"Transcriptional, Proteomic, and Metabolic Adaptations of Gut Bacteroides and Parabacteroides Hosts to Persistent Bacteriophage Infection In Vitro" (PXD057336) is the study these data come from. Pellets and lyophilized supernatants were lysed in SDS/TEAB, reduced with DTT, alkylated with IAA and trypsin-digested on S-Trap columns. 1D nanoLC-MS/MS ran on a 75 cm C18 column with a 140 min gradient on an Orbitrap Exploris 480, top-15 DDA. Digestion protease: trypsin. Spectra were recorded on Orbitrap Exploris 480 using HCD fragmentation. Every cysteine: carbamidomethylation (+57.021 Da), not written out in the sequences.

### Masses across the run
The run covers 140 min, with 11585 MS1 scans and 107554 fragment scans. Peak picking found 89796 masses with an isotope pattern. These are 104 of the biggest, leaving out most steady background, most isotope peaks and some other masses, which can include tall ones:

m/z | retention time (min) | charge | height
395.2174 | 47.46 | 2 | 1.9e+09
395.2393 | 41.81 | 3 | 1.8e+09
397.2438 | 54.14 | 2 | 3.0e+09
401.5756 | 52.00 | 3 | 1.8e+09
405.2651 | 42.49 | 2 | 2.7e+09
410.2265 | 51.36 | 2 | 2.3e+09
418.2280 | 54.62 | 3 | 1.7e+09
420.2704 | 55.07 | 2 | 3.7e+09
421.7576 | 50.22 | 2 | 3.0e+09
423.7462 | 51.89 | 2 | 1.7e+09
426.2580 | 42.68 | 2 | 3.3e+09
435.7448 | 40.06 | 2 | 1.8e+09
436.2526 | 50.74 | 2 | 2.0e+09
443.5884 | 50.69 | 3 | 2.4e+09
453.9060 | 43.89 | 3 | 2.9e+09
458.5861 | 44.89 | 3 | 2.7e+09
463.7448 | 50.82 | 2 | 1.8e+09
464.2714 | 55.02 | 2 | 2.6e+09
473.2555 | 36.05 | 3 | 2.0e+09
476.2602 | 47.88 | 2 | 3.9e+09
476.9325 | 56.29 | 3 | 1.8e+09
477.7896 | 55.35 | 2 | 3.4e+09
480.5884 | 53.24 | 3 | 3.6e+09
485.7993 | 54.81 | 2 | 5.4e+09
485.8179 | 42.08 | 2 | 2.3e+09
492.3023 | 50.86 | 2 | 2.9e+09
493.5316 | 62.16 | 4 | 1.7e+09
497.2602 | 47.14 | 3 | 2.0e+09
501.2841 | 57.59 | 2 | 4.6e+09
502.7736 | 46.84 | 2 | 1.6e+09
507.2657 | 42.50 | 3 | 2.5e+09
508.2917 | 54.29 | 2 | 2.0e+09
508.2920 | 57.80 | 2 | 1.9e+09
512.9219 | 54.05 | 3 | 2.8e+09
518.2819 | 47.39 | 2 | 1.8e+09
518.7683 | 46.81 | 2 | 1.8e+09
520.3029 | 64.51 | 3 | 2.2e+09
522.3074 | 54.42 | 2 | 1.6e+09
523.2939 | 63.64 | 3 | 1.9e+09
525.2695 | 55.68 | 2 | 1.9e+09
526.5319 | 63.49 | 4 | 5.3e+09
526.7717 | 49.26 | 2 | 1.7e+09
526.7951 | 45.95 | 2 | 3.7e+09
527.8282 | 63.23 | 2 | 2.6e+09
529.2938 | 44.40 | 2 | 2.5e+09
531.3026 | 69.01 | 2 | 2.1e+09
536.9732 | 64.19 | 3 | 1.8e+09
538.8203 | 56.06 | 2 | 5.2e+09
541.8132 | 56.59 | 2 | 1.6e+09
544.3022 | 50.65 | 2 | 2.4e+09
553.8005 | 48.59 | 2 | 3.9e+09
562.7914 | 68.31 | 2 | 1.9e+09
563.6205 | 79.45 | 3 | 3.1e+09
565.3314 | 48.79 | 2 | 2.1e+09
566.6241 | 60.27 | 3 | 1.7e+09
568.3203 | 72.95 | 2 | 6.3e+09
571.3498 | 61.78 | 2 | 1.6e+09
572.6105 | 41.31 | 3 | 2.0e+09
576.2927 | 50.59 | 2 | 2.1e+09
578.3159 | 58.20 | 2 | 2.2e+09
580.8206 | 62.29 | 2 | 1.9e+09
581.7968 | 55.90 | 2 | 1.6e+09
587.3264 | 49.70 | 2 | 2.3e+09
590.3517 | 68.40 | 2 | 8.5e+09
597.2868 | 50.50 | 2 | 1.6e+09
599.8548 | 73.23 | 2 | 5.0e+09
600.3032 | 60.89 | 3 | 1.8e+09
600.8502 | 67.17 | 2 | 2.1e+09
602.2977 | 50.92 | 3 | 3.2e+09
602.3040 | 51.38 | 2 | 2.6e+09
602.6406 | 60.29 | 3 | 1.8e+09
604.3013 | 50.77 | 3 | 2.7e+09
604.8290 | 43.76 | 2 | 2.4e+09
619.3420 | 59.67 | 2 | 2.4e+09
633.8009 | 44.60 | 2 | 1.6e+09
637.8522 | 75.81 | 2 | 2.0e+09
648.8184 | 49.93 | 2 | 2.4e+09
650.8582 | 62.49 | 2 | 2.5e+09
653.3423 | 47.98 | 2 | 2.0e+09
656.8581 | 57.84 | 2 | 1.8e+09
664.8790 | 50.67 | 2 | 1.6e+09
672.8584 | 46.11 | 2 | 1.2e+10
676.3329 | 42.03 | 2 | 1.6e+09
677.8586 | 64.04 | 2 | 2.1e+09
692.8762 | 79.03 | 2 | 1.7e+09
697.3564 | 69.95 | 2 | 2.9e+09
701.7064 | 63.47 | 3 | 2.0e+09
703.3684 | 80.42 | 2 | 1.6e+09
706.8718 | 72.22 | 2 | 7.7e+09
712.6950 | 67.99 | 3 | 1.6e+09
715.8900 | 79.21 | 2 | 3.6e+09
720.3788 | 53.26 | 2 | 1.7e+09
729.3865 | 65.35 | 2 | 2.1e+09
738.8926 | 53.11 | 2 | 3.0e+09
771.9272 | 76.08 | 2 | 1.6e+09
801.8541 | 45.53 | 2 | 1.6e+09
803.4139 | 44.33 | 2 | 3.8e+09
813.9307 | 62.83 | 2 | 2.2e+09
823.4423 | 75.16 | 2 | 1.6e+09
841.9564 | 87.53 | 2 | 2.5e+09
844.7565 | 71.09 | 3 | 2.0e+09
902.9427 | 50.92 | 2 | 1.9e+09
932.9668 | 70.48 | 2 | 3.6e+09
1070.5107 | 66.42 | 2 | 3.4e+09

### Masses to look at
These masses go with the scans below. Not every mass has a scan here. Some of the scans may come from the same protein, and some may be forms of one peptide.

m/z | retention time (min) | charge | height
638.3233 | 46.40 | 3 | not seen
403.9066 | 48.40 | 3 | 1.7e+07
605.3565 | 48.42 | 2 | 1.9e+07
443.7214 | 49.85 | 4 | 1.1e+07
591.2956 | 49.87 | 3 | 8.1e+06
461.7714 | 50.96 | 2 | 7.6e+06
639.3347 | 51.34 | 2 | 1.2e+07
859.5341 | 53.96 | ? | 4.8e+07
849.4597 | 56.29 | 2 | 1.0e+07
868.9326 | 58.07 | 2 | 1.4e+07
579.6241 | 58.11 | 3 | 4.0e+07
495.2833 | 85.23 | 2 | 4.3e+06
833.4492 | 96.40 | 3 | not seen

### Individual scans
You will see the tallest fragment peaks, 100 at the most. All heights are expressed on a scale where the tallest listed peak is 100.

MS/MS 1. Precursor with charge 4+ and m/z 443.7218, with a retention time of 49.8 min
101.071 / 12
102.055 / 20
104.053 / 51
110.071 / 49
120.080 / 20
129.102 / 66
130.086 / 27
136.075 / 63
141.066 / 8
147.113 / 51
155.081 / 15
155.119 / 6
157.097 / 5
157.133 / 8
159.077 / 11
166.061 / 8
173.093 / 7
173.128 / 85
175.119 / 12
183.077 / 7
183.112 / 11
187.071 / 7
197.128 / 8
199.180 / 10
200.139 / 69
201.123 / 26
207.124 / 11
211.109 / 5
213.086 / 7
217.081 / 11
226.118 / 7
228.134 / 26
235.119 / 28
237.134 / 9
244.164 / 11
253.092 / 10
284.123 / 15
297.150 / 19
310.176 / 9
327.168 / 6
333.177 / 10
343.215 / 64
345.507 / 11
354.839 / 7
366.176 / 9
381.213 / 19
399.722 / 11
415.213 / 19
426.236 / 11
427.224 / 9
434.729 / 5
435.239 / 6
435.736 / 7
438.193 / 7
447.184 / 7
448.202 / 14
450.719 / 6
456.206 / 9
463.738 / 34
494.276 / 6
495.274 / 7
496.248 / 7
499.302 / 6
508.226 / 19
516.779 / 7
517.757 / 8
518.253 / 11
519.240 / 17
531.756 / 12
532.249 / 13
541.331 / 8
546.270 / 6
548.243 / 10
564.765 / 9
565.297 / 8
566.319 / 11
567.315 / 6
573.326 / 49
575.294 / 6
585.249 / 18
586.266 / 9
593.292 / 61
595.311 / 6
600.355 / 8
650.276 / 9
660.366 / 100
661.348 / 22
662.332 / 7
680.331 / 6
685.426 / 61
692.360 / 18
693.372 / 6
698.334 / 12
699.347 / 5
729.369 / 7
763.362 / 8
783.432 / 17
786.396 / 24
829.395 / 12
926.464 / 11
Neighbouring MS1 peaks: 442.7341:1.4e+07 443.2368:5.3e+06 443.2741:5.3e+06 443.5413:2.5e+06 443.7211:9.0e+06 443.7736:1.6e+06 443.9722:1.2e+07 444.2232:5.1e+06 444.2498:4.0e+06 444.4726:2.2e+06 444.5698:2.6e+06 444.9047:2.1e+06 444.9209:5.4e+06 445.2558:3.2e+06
Labelled peaks: y1 +K (147.11), y2 +Y (310.18), y3 +A (381.21), y5 +PD (593.29), y5(2+) (297.15), y6 +V (692.36), y7(2+) +H (415.21), y8 +P (926.46), y8(2+) (463.74), y1-18 (129.10), y1-17 (130.09), b3-17 (327.17), b4-17 (456.21), b5-17 (585.25), b6-17 (698.33), b9-18(2+) (531.76), b9-17(2+) (532.25), a1 (101.07), PDA internal (284.12), PDAY internal (447.18), PHVPD internal (546.27), Imm-E (102.06), Imm-M (104.05), Imm-H (110.07), Imm-Y (136.08)
Call: QSKEEIMPHVPDAYK, probability 99%
From: TonB-dependent receptor (DWZ95_16625, A0A415N4M1, Bacteroides intestinalis)

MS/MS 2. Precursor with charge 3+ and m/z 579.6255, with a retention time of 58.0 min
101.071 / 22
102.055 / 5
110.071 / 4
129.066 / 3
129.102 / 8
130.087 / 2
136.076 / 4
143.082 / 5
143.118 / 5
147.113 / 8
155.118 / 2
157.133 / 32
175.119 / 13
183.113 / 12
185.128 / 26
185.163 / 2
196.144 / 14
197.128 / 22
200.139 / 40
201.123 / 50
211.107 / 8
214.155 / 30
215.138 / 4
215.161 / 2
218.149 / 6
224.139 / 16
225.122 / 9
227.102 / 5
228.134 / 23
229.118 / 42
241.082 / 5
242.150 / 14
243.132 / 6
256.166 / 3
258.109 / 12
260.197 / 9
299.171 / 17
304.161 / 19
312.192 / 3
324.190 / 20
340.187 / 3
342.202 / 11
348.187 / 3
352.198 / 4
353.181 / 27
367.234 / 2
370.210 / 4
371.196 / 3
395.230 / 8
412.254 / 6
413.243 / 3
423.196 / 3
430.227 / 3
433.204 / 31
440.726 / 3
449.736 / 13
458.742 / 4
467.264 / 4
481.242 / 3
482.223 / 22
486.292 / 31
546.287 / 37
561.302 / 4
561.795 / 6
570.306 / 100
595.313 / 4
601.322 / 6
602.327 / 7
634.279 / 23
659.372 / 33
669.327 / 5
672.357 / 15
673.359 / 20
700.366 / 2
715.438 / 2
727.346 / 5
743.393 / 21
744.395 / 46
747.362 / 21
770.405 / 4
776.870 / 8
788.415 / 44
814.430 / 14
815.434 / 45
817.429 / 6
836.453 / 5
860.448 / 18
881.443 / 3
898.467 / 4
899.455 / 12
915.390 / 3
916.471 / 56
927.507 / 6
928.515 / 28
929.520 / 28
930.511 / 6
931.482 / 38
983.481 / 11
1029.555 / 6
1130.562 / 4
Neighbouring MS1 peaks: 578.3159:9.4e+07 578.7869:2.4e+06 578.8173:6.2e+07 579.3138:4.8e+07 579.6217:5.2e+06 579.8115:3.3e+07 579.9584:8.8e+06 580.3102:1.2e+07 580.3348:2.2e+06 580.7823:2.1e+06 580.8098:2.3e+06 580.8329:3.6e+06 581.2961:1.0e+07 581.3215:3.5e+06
Labelled peaks: y1 +K (147.11), y2 +A (218.15), y4 +PD (430.23), y7 +GVN (700.37), y10 +PDA (983.48), y11 +F (1130.56), y14(2+) +EGH (727.35), y15(2+) +V (776.87), b2 +AL (185.13), b4 +VE (413.24), b6(2+) +GH (304.16), y1-18 (129.10), y1-17 (130.09), y2-18 (200.14), y2-17 (201.12), b4-18 (395.23), a2 (157.13), Imm-E (102.06), Imm-H (110.07)
Call: ALVEGHFPDAGVNPDAK, probability 90%
From: TonB-dependent receptor (DWZ95_16625, A0A415N4M1, Bacteroides intestinalis)
Apparently also in the isolation window: QLQELIEER (2+, m/z 579.31): y1 (175.12), b2 (242.15), b3 (370.21), y3 (433.20), y4 (546.29), y5 (659.37), y6 (788.42), y7 (916.47), y8 (1029.56)

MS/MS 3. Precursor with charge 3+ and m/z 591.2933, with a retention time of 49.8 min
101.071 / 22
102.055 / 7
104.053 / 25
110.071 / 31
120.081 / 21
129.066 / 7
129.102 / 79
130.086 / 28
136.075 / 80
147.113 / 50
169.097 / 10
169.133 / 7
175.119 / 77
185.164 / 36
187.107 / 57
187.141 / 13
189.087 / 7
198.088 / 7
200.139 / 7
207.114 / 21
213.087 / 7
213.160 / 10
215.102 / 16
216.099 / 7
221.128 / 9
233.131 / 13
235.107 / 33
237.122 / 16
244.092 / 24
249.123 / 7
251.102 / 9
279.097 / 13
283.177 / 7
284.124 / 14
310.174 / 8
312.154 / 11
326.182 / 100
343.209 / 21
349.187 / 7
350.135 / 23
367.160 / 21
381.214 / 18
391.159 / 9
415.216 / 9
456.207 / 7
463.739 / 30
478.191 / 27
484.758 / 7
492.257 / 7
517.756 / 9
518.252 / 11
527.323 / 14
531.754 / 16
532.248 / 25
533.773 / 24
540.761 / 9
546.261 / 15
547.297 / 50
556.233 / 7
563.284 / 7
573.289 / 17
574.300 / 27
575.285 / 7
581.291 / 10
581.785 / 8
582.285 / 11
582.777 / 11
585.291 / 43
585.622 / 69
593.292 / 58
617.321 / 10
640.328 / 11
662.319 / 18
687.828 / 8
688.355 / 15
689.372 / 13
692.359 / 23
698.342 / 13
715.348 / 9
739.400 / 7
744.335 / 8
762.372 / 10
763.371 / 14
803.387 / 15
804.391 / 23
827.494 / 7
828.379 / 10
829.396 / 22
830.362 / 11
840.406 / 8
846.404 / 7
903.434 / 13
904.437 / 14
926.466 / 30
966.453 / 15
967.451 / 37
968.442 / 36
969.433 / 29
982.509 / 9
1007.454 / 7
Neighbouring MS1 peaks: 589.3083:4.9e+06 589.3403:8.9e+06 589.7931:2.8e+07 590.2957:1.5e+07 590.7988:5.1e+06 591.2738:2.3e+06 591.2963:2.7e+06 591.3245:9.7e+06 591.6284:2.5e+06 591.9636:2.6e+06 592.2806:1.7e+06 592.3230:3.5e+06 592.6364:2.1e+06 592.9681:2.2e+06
Same neutral mass as scan 1, at another charge and at about the same time. The peaks in common include that scan's y1, y2, y3, y5, y6, y7(2+), y8 and y8(2+).
Labelled peaks: y1 +K (147.11), y2 +Y (310.17), y3 +A (381.21), y5 +PD (593.29), y6 +V (692.36), y7(2+) +H (415.22), y8 +P (926.47), y8(2+) (463.74), b2 +QS (216.10), b4(2+) +KE (237.12), b7 +EIM (846.40), b9(2+) +PH (540.76), y1-18 (129.10), y1-17 (130.09), y5-18 (575.29), b2-18 (198.09), b3-18 (326.18), b4-17 (456.21), b6-17 (698.34), b7-18 (828.38), b9-18(2+) (531.75), b9-17(2+) (532.25), b10-18(2+) (581.29), b10-17(2+) (581.79), b12-17(2+) (687.83), b14-18(2+) (804.39), a1 (101.07), precursor-18(3+) (585.29), precursor-17(3+) (585.62), AY-28 internal (207.11), PD internal (213.09), AY internal (235.11), PDA internal (284.12), VPD internal (312.15), DAY internal (350.14), Imm-E (102.06), Imm-M (104.05), Imm-H (110.07), Imm-Y (136.08), b10-17(2+) M+1 (582.29)
Call: QSKEEIMPHVPDAYK, probability 99%
From: TonB-dependent receptor (DWZ95_16625, A0A415N4M1, Bacteroides intestinalis)

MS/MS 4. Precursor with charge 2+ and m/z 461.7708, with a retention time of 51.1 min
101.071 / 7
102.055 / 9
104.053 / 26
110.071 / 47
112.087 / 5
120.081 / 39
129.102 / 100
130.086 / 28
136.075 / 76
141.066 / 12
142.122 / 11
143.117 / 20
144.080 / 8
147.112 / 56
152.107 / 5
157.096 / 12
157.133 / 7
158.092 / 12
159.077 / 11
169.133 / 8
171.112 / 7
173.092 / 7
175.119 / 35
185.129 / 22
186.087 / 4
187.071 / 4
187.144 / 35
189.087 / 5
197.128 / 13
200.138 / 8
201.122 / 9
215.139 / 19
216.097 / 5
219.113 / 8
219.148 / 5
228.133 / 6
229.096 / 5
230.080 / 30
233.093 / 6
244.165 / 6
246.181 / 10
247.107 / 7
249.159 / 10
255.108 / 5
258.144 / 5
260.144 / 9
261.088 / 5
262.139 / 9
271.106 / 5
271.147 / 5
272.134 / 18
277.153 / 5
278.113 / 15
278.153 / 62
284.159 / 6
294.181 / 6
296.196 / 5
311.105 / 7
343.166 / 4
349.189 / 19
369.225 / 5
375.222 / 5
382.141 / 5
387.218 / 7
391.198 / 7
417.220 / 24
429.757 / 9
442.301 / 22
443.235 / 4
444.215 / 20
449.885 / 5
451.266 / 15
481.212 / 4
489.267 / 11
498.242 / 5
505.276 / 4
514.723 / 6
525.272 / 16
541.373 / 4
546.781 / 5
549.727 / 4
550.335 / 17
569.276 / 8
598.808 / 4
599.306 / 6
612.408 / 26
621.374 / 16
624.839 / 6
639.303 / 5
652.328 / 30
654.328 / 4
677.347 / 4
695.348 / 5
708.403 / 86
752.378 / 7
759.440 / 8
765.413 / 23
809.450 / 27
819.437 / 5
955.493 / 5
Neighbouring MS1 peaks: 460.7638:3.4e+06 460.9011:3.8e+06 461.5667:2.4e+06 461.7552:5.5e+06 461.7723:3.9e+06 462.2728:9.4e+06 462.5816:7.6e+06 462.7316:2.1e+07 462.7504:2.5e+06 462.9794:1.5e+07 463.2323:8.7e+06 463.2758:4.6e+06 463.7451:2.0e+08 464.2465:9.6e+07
Labelled peaks: y1 +R (175.12), y3 +YI (451.27), y4 +V (550.34), y5 +A (621.37), y6 +S (708.40), y7 +T (809.45), b2 +LT (215.14), y1-17 (158.09), b2-18 (197.13), b3-18 (284.16), a2 (187.14), SAV internal (258.14), Imm-R-17 (112.09), Imm-Y (136.08)
Call: LTSAVYIR, probability 99%
From: TonB-dependent receptor (DWZ95_16625, A0A415N4M1, Bacteroides intestinalis)

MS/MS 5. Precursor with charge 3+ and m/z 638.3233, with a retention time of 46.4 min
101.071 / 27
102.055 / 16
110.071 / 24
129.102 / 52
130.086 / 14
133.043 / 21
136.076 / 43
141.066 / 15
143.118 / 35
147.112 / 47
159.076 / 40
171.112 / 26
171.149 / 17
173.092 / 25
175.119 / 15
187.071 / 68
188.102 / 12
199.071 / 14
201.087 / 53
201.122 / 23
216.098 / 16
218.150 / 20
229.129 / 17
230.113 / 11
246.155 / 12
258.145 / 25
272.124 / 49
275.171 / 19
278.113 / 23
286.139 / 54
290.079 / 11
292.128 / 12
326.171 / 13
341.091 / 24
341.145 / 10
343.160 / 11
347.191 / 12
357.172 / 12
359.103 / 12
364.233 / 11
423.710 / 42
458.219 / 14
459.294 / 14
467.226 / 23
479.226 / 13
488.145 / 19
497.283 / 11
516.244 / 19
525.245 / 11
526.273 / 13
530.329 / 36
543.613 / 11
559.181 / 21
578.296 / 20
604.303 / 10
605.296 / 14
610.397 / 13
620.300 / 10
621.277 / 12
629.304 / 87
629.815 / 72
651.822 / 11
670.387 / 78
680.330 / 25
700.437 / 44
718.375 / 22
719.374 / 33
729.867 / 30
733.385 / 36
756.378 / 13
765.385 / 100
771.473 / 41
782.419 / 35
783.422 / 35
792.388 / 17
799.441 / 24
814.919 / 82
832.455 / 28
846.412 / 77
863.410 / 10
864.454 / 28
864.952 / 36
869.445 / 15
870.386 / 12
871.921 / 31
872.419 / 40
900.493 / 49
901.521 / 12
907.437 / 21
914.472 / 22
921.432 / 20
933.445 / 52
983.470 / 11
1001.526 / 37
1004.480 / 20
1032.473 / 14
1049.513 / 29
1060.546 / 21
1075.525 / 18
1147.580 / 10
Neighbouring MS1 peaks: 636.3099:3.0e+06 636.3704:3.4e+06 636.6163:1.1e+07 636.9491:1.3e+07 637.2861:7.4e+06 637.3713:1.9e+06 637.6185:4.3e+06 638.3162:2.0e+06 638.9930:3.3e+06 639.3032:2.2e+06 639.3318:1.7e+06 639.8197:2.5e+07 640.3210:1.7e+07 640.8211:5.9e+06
Labelled peaks: y1 +K (147.11), y15(2+) (871.92), y16(2+) +A (907.44), y16(3+) (605.30), b2 +VA (171.11), y1-18 (129.10), y1-17 (130.09), y15-17(2+) (863.41), a2 (143.12), Imm-Q (101.07), Imm-E (102.06), y15(2+) M+1 (872.42)
Call: VAGSTDKEVEDGQFFRK, probability 90%
From: Tetratricopeptide repeat protein (BILFYP9_03337, A0A6N2WLN6, Bacteroides intestinalis)

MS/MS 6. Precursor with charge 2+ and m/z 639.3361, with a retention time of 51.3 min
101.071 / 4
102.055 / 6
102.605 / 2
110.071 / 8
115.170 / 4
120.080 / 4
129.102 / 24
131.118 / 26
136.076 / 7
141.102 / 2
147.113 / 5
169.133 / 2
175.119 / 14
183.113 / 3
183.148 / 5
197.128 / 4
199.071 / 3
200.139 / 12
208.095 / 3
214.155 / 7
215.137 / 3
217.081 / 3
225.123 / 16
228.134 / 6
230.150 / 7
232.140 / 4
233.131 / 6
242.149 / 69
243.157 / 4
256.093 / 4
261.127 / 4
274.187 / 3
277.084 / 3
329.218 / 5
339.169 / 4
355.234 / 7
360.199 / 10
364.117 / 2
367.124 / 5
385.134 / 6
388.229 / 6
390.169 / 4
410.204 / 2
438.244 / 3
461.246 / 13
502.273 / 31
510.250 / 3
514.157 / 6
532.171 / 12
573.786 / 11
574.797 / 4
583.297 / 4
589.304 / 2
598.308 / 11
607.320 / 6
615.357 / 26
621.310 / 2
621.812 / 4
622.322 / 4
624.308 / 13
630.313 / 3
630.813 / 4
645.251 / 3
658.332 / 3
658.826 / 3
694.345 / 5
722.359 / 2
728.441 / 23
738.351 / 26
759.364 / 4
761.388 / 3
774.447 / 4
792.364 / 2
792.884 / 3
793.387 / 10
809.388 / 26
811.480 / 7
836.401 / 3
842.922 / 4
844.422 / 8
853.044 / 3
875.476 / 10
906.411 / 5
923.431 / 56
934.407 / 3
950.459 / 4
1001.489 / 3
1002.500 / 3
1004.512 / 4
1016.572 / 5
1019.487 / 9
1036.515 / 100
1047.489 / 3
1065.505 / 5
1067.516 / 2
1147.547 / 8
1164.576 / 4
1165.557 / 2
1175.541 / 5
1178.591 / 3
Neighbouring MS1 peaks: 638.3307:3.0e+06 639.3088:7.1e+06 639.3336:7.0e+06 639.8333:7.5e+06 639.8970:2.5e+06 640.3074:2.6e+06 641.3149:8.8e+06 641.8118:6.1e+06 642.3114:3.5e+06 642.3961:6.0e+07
Labelled peaks: y1 +R (175.12), y2 +G (232.14), y4 +GA (360.20), y5 +T (461.25), y6 +Y (624.31), y7 +N (738.35), y8 +A (809.39), y9 +N (923.43), y10 +L (1036.52), y11 +Q (1164.58), b2 +IQ (242.15), b3 +L (355.23), y8-17 (792.36), y9-17 (906.41), y10-17 (1019.49), y10-17(2+) (510.25), y11-17 (1147.55), y11-18(2+) (573.79), b2-17 (225.12), a2 (214.16), precursor-17(2+) (630.81), LN-28 internal (200.14), LN internal (228.13), Imm-Q (101.07), Imm-Y (136.08)
Call: IQLNANYTGAGR, probability 99%
From: TonB-dependent receptor (DWZ95_16625, A0A415N4M1, Bacteroides intestinalis)
Apparently also in the isolation window: EGSEM[Oxidation]LINNVR (2+, m/z 639.31): y2 (274.19), y3 (388.23), y4 (502.27), y5 (615.36), y6 (728.44), y7 (875.48), y8 (1004.51)

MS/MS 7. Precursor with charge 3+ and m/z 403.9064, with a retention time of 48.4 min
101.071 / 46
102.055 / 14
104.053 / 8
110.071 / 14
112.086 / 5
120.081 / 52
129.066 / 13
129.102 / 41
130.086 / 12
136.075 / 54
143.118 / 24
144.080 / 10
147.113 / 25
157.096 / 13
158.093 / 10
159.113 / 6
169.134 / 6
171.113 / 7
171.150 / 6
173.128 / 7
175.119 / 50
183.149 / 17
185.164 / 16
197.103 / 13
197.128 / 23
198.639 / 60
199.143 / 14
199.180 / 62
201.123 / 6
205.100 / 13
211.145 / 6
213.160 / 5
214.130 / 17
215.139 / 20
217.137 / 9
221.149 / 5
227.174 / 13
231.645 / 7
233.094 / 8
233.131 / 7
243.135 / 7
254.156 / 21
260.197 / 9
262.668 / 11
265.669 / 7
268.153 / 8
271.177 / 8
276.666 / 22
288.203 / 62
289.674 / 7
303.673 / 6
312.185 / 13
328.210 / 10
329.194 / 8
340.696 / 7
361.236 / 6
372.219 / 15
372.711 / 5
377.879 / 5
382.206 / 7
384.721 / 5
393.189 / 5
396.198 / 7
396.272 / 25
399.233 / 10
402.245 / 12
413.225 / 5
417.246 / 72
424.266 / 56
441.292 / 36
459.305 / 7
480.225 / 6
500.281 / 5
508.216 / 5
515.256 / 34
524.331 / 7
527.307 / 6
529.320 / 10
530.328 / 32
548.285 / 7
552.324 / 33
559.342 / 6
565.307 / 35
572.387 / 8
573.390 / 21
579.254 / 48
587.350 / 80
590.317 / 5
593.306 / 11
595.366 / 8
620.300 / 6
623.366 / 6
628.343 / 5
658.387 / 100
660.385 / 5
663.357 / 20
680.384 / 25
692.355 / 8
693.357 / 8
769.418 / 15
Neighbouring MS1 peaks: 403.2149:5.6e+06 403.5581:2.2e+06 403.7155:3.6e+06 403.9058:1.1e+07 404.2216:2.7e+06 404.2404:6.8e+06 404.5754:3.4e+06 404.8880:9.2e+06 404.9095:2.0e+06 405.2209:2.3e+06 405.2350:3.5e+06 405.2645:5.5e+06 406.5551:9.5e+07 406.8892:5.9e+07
Labelled peaks: y1 +R (175.12), y2 +L (288.20), y3 +E (417.25), y4 +I (530.33), y4(2+) (265.67), y5 +G (587.35), y6 +A (658.39), b2 +GR (214.13), b4 +PI (424.27), b5 +Q (552.32), b5(2+) (276.67), b6 +A (623.37), b6(2+) (312.19), b7 +G (680.38), b7(2+) (340.70), y1-17 (158.09), y2-17 (271.18), y3-18 (399.23), y7-17 (769.42), y7-18(2+) (384.72), b2-17 (197.10), b5-17(2+) (268.15), b6-17(2+) (303.67), b7-17 (663.36), a4 (396.27), a5 (524.33), a6 (595.37), Imm-Q (101.07), Imm-E (102.06), Imm-R-17 (112.09)
Call: GRPIQAGIELR, probability 99%
From: TonB-dependent receptor (DWZ95_16625, A0A415N4M1, Bacteroides intestinalis)

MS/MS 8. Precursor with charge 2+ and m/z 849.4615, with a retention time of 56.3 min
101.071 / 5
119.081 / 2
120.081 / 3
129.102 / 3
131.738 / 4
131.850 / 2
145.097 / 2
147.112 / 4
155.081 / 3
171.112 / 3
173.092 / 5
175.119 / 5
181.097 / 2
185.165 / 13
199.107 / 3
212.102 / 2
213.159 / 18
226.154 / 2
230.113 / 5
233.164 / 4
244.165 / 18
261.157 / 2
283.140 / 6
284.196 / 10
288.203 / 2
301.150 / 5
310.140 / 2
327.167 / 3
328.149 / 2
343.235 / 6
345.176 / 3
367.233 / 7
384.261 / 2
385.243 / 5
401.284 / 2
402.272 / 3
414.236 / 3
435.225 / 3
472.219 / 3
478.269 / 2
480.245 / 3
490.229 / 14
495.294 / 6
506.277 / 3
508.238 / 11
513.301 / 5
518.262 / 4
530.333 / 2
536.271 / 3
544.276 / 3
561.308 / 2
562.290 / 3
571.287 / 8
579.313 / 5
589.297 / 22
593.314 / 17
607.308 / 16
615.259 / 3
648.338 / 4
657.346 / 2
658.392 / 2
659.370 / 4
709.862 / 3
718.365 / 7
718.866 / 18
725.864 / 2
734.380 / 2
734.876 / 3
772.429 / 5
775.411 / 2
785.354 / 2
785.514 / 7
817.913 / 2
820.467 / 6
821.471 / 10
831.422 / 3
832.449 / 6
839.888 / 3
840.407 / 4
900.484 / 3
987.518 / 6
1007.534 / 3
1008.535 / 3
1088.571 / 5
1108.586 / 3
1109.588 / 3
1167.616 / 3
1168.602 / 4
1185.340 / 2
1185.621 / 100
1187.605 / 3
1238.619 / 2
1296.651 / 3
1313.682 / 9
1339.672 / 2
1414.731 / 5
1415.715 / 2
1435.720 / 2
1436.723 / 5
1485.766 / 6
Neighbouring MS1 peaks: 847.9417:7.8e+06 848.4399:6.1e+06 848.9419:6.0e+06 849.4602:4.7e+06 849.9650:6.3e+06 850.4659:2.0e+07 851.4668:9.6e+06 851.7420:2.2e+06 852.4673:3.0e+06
Labelled peaks: y1 +R (175.12), y2 +L (288.20), y3 +L (401.28), y4 +E (530.33), y5 +Q (658.39), y6 +N (772.43), y7 +Q (900.48), y8 +S (987.52), y9 +T (1088.57), y10 +P (1185.62), y10(2+) (593.31), y11 +Q (1313.68), y11(2+) (657.35), y12 +T (1414.73), y13 +A (1485.77), b2 +LV (213.16), b3 +A (284.20), b4 +T (385.24), b5 +Q (513.30), b11 (1168.60), y3-17 (384.26), y9-17(2+) (536.27), y10-18 (1167.62), y11-17 (1296.65), y11-18(2+) (648.34), y13-18(2+) (734.38), y13-17(2+) (734.88), b4-18 (367.23), b5-18 (495.29), a2 (185.17), AT-28 internal (145.10), AT-18 internal (155.08), VA internal (171.11), AT internal (173.09), PT-18 internal (181.10), PT internal (199.11), TQ-18 internal (212.10), TQ internal (230.11), ATQ-18 internal (283.14), ATQ internal (301.15), TQP internal (327.17), Imm-Q (101.07)
Call: LVATQPTSQNQELLR, probability 99%
From: Tetratricopeptide repeat protein (BILFYP9_03337, A0A6N2WLN6, Bacteroides intestinalis)

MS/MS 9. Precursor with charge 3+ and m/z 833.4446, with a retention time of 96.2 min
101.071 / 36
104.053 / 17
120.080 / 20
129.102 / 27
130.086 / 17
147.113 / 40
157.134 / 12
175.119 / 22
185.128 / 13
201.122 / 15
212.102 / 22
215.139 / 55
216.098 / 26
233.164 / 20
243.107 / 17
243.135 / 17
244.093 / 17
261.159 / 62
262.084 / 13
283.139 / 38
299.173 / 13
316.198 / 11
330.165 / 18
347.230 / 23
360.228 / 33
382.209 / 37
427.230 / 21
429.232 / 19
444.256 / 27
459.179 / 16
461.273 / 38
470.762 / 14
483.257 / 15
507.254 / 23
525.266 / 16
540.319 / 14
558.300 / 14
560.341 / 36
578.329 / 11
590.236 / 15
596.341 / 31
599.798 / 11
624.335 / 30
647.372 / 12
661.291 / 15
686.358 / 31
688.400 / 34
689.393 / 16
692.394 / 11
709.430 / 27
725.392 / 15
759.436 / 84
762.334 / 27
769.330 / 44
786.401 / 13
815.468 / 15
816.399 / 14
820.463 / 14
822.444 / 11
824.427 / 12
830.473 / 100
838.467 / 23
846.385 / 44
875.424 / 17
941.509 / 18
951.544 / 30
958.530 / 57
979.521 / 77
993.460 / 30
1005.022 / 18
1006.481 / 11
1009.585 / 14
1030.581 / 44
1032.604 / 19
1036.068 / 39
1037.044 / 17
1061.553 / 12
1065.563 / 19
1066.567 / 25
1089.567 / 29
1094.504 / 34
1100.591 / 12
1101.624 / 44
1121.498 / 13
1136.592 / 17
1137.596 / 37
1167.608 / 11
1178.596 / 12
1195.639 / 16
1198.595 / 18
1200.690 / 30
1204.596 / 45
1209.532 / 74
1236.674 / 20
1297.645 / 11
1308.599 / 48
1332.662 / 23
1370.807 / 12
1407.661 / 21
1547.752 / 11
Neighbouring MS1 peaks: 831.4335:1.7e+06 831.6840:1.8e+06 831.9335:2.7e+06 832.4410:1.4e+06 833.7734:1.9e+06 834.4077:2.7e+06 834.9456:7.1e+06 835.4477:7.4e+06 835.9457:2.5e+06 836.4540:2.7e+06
Labelled peaks: y1 +K (147.11), y3 +SI (347.23), y4 +N (461.27), y5 +V (560.34), y6 +Q (688.40), y7 +A (759.44), y8 +A (830.47), y9 +Q (958.53), y10 +M (1089.57), y11 +D (1204.60), y12 +Q (1332.66), y14 +SQ (1547.75), b2 +EL (243.14), b5 +PNA (525.27), b6 +V (624.34), b7 +T (725.39), b8 +L (838.47), b9 +L (951.54), y1-18 (129.10), y1-17 (130.09), y9-17 (941.51), y9-18(2+) (470.76), b5-18 (507.25), b8-18 (820.46), a2 (215.14), a6 (596.34), PNA internal (283.14), AQV internal (299.17), PNAV internal (382.21), PNAVT internal (483.26), Imm-Q (101.07), Imm-M (104.05)
Call: ELPNAVTLLSQQDMQAAQVNSIK, probability 90%
From: TonB-dependent receptor (DWZ95_16625, A0A415N4M1, Bacteroides intestinalis)

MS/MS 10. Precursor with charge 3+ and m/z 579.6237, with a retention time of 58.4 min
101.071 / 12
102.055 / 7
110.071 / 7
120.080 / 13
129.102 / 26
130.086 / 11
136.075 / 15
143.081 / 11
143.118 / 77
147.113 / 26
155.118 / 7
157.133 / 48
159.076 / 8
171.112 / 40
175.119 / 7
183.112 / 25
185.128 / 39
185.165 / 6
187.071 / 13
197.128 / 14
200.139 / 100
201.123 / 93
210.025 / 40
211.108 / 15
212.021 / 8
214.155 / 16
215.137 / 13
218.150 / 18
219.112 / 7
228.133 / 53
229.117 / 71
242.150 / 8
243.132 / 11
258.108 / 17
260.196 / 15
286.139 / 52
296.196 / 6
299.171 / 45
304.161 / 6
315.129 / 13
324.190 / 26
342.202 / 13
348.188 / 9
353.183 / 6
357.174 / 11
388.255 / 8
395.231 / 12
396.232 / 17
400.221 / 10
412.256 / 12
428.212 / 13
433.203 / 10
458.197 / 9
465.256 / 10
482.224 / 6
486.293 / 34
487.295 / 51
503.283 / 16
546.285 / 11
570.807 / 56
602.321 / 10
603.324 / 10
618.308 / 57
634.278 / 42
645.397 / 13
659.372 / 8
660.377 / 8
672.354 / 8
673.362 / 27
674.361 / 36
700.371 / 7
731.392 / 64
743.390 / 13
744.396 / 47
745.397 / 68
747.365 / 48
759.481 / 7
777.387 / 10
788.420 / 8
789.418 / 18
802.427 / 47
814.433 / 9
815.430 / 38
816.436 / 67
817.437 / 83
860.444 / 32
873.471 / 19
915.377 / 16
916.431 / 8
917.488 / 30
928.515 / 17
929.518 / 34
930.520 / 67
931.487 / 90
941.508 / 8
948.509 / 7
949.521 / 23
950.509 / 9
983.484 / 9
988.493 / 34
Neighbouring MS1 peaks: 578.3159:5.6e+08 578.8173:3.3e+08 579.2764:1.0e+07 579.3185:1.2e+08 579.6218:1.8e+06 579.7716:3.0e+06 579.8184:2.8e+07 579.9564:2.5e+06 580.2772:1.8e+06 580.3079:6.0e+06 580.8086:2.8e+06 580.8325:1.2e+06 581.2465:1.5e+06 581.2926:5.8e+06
Same precursor as scan 2 and at about the same time. The peaks in common include scan 2's b2, b6(2+), y1, y2, y7 and y10.
Labelled peaks: y1 +K (147.11), y2 +A (218.15), y7 (700.37), y10 +PDA (983.48), b2 +AL (185.13), b6(2+) (304.16), y1-18 (129.10), y1-17 (130.09), y2-18 (200.14), y2-17 (201.12), b4-18 (395.23), a2 (157.13), Imm-E (102.06), Imm-H (110.07), Imm-F (120.08)
Call: ALVEGHFPDAGVNPDAK, probability 90%
From: TonB-dependent receptor (DWZ95_16625, A0A415N4M1, Bacteroides intestinalis)
Apparently also in the isolation window: EVLAAADPELK (2+, m/z 578.32): b2 (229.12), y2 (260.20), b3 (342.20), y4 (486.29), y6 (672.35), y7 (743.39), y8 (814.43)

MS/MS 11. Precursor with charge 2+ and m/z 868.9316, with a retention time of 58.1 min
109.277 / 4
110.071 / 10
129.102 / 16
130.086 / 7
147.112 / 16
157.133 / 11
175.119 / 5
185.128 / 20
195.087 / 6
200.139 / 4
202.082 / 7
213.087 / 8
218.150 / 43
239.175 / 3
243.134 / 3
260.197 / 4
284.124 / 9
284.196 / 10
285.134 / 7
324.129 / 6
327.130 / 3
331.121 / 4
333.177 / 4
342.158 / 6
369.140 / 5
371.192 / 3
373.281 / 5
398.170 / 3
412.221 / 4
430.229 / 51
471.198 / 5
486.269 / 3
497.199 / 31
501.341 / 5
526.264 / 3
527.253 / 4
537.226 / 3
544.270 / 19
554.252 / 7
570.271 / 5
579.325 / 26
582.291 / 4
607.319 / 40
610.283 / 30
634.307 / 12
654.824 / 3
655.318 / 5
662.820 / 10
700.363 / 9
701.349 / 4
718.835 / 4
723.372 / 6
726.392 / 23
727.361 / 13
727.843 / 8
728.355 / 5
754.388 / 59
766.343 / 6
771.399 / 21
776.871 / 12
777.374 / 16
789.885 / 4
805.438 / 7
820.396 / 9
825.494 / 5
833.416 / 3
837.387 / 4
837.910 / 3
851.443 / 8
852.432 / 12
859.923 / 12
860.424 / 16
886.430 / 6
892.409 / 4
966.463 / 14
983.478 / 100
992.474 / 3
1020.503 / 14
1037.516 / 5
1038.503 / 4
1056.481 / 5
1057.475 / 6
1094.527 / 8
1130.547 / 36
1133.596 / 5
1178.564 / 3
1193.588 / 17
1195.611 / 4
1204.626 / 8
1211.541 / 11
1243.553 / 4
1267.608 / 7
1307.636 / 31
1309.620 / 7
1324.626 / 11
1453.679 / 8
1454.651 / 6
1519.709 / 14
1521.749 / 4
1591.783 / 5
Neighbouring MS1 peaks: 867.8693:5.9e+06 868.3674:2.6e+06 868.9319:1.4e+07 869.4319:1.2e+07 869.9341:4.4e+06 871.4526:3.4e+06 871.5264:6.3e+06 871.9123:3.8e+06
Same neutral mass as scan 10, at another charge and at about the same time. Recurring here: that scan's b2, y1, y2, y7 and y10.
Labelled peaks: y1 +K (147.11), y2 +A (218.15), y3 +D (333.18), y4 +P (430.23), y5 +N (544.27), y7 +GV (700.36), y8 +A (771.40), y9 +D (886.43), y10 +P (983.48), y11 +F (1130.55), y12 +H (1267.61), y12(2+) (634.31), y13 +G (1324.63), y13(2+) (662.82), y14 +E (1453.68), y15(2+) +V (776.87), y16(2+) +L (833.42), b2 +AL (185.13), b3 +V (284.20), b6 +EGH (607.32), b7 +F (754.39), b8 +P (851.44), b9 +D (966.46), b10 +A (1037.52), b11 +G (1094.53), b12 +V (1193.59), b13 +N (1307.64), b15 +PD (1519.71), y1-18 (129.10), y1-17 (130.09), y2-18 (200.14), y4-18 (412.22), y5-18 (526.26), y5-17 (527.25), y14-17(2+) (718.84), a2 (157.13), a6 (579.33), a7 (726.39), precursor-18(2+) (859.92), precursor-17(2+) (860.42), GH internal (195.09), PD internal (213.09), PDA internal (284.12), HF internal (285.13), EGH internal (324.13), NPD internal (327.13), GHF internal (342.16), NPDA internal (398.17), EGHF internal (471.20), PDAGVN internal (554.25), Imm-H (110.07), y15(2+) M+1 (777.37)
Call: ALVEGHFPDAGVNPDAK, probability 99%
From: TonB-dependent receptor (DWZ95_16625, A0A415N4M1, Bacteroides intestinalis)

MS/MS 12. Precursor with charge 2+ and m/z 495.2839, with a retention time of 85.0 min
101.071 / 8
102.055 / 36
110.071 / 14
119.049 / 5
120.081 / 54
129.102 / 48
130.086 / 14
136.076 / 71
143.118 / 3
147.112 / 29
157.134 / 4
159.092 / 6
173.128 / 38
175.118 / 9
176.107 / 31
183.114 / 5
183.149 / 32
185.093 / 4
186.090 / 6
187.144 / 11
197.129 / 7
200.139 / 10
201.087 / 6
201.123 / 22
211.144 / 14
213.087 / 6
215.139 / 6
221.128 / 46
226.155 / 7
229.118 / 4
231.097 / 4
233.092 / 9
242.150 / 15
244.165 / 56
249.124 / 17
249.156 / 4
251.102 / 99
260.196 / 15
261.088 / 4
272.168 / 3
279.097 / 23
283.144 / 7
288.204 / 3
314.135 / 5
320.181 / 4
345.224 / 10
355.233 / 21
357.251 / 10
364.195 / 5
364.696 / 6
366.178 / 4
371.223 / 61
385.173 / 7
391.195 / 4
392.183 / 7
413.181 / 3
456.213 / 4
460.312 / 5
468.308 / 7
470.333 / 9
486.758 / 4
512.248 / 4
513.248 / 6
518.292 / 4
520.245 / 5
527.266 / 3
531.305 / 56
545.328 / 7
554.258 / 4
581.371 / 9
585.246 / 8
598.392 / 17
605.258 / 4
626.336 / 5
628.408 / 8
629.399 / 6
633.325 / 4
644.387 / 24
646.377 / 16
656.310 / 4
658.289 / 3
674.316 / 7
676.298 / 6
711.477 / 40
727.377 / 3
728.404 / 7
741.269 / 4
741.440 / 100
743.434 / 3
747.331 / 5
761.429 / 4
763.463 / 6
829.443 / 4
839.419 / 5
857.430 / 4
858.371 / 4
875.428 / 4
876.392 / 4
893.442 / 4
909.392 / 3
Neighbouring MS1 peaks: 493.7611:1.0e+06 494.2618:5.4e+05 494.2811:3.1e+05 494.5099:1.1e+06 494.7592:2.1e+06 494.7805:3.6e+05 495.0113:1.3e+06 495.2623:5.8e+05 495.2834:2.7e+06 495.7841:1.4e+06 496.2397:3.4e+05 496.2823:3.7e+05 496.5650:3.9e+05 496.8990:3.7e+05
Labelled peaks: y1 +K (147.11), y2 +P (244.17), y3 +L (357.25), y4 +L (470.33), y5 +Q (598.39), y6 +L (711.48), b2 +DY (279.10), b3 +L (392.18), b4 +Q (520.25), b5 +L (633.33), y1-18 (129.10), y1-17 (130.09), y2-18 (226.16), y5-17 (581.37), b2-18 (261.09), b6-18 (728.40), a2 (251.10), LQL internal (355.23), Imm-Q (101.07), Imm-Y (136.08)
Call: DYLQLLPK, probability 90%
From: TonB-dependent receptor (DWZ95_16625, A0A415N4M1, Bacteroides intestinalis)
Apparently also in the isolation window: FTPLWGIR (2+, m/z 495.28): y1 (175.12), b2 (249.12), y2 (288.20), y3 (345.22), y4 (531.31), y5 (644.39), y6 (741.44)

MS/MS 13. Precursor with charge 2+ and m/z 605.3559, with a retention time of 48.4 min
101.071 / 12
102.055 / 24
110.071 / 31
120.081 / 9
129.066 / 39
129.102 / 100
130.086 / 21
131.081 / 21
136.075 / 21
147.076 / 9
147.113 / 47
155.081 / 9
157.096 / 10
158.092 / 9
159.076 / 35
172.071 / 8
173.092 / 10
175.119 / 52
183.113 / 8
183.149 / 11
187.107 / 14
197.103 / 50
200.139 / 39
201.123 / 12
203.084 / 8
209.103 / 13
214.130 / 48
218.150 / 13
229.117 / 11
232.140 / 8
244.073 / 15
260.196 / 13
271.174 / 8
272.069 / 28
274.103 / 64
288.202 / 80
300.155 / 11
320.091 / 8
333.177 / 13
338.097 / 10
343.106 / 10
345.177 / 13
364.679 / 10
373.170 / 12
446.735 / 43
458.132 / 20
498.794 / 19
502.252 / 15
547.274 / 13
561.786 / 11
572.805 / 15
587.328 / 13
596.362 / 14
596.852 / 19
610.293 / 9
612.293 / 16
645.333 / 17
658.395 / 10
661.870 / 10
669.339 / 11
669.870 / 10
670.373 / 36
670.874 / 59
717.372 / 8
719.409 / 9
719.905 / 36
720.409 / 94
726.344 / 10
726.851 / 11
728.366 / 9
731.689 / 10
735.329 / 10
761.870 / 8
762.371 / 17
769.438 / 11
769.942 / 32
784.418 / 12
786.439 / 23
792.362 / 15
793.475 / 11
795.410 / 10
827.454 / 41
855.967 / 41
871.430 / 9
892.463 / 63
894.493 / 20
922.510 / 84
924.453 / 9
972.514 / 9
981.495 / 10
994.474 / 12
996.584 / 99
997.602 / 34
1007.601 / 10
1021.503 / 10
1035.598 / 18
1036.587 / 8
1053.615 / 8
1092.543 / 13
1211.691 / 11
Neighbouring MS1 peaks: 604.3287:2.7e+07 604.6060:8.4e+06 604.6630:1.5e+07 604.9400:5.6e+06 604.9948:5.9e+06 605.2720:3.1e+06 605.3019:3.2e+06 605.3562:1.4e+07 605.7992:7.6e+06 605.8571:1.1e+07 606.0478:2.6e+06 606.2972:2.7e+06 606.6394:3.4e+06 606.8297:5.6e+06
The same neutral mass as scan 7, at another charge and at about the same time. Shared peaks include that scan's b2, y1, y2 and y6.
Labelled peaks: y1 +R (175.12), y2 +L (288.20), y6 (658.40), y7 +Q (786.44), y9 +PI (996.58), y9(2+) (498.79), b2 +GR (214.13), b8 (793.48), b9 +E (922.51), b10 +L (1035.60), y1-17 (158.09), y2-17 (271.17), b2-17 (197.10), a10 (1007.60), GIE internal (300.16), Imm-Q (101.07), Imm-E (102.06)
Call: GRPIQAGIELR, probability 99%
From: TonB-dependent receptor (DWZ95_16625, A0A415N4M1, Bacteroides intestinalis)
Apparently also in the isolation window: TGDVVEGVIRPPKEGEK (3+, m/z 603.99): y1 (147.11), b2 (159.08), b3 (274.10), y3 (333.18), b4 (373.17), y7 (784.42)

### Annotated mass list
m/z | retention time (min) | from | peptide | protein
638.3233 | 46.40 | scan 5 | VAGSTDKEVEDGQFFRK | Tetratricopeptide repeat protein (A0A6N2WLN6)
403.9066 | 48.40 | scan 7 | GRPIQAGIELR | TonB-dependent receptor (A0A415N4M1)
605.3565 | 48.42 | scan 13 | GRPIQAGIELR | TonB-dependent receptor (A0A415N4M1)
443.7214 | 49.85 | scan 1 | QSKEEIMPHVPDAYK | TonB-dependent receptor (A0A415N4M1)
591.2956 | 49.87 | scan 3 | QSKEEIMPHVPDAYK | TonB-dependent receptor (A0A415N4M1)
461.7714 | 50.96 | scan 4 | LTSAVYIR | TonB-dependent receptor (A0A415N4M1)
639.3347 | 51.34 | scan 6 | IQLNANYTGAGR | TonB-dependent receptor (A0A415N4M1)
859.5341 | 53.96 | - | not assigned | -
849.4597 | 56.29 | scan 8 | LVATQPTSQNQELLR | Tetratricopeptide repeat protein (A0A6N2WLN6)
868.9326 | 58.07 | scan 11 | ALVEGHFPDAGVNPDAK | TonB-dependent receptor (A0A415N4M1)
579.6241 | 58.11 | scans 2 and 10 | ALVEGHFPDAGVNPDAK | TonB-dependent receptor (A0A415N4M1)
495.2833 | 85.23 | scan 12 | DYLQLLPK | TonB-dependent receptor (A0A415N4M1)
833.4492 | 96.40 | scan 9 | ELPNAVTLLSQQDMQAAQVNSIK | TonB-dependent receptor (A0A415N4M1)

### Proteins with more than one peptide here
- Scans 1, 2, 3, 4, 6, 7, 9, 10, 11, 12 and 13: 7 peptides of TonB-dependent receptor (DWZ95_16625, A0A415N4M1, Bacteroides intestinalis). These scans cover residues 49-71, 89-96, 503-510, 557-588, 729-740 and 798-808 of its 811 residues.
- Scans 5 and 8: 2 peptides of Tetratricopeptide repeat protein (BILFYP9_03337, A0A6N2WLN6, Bacteroides intestinalis). These scans cover residues 411-427 and 438-452 of its 553 residues.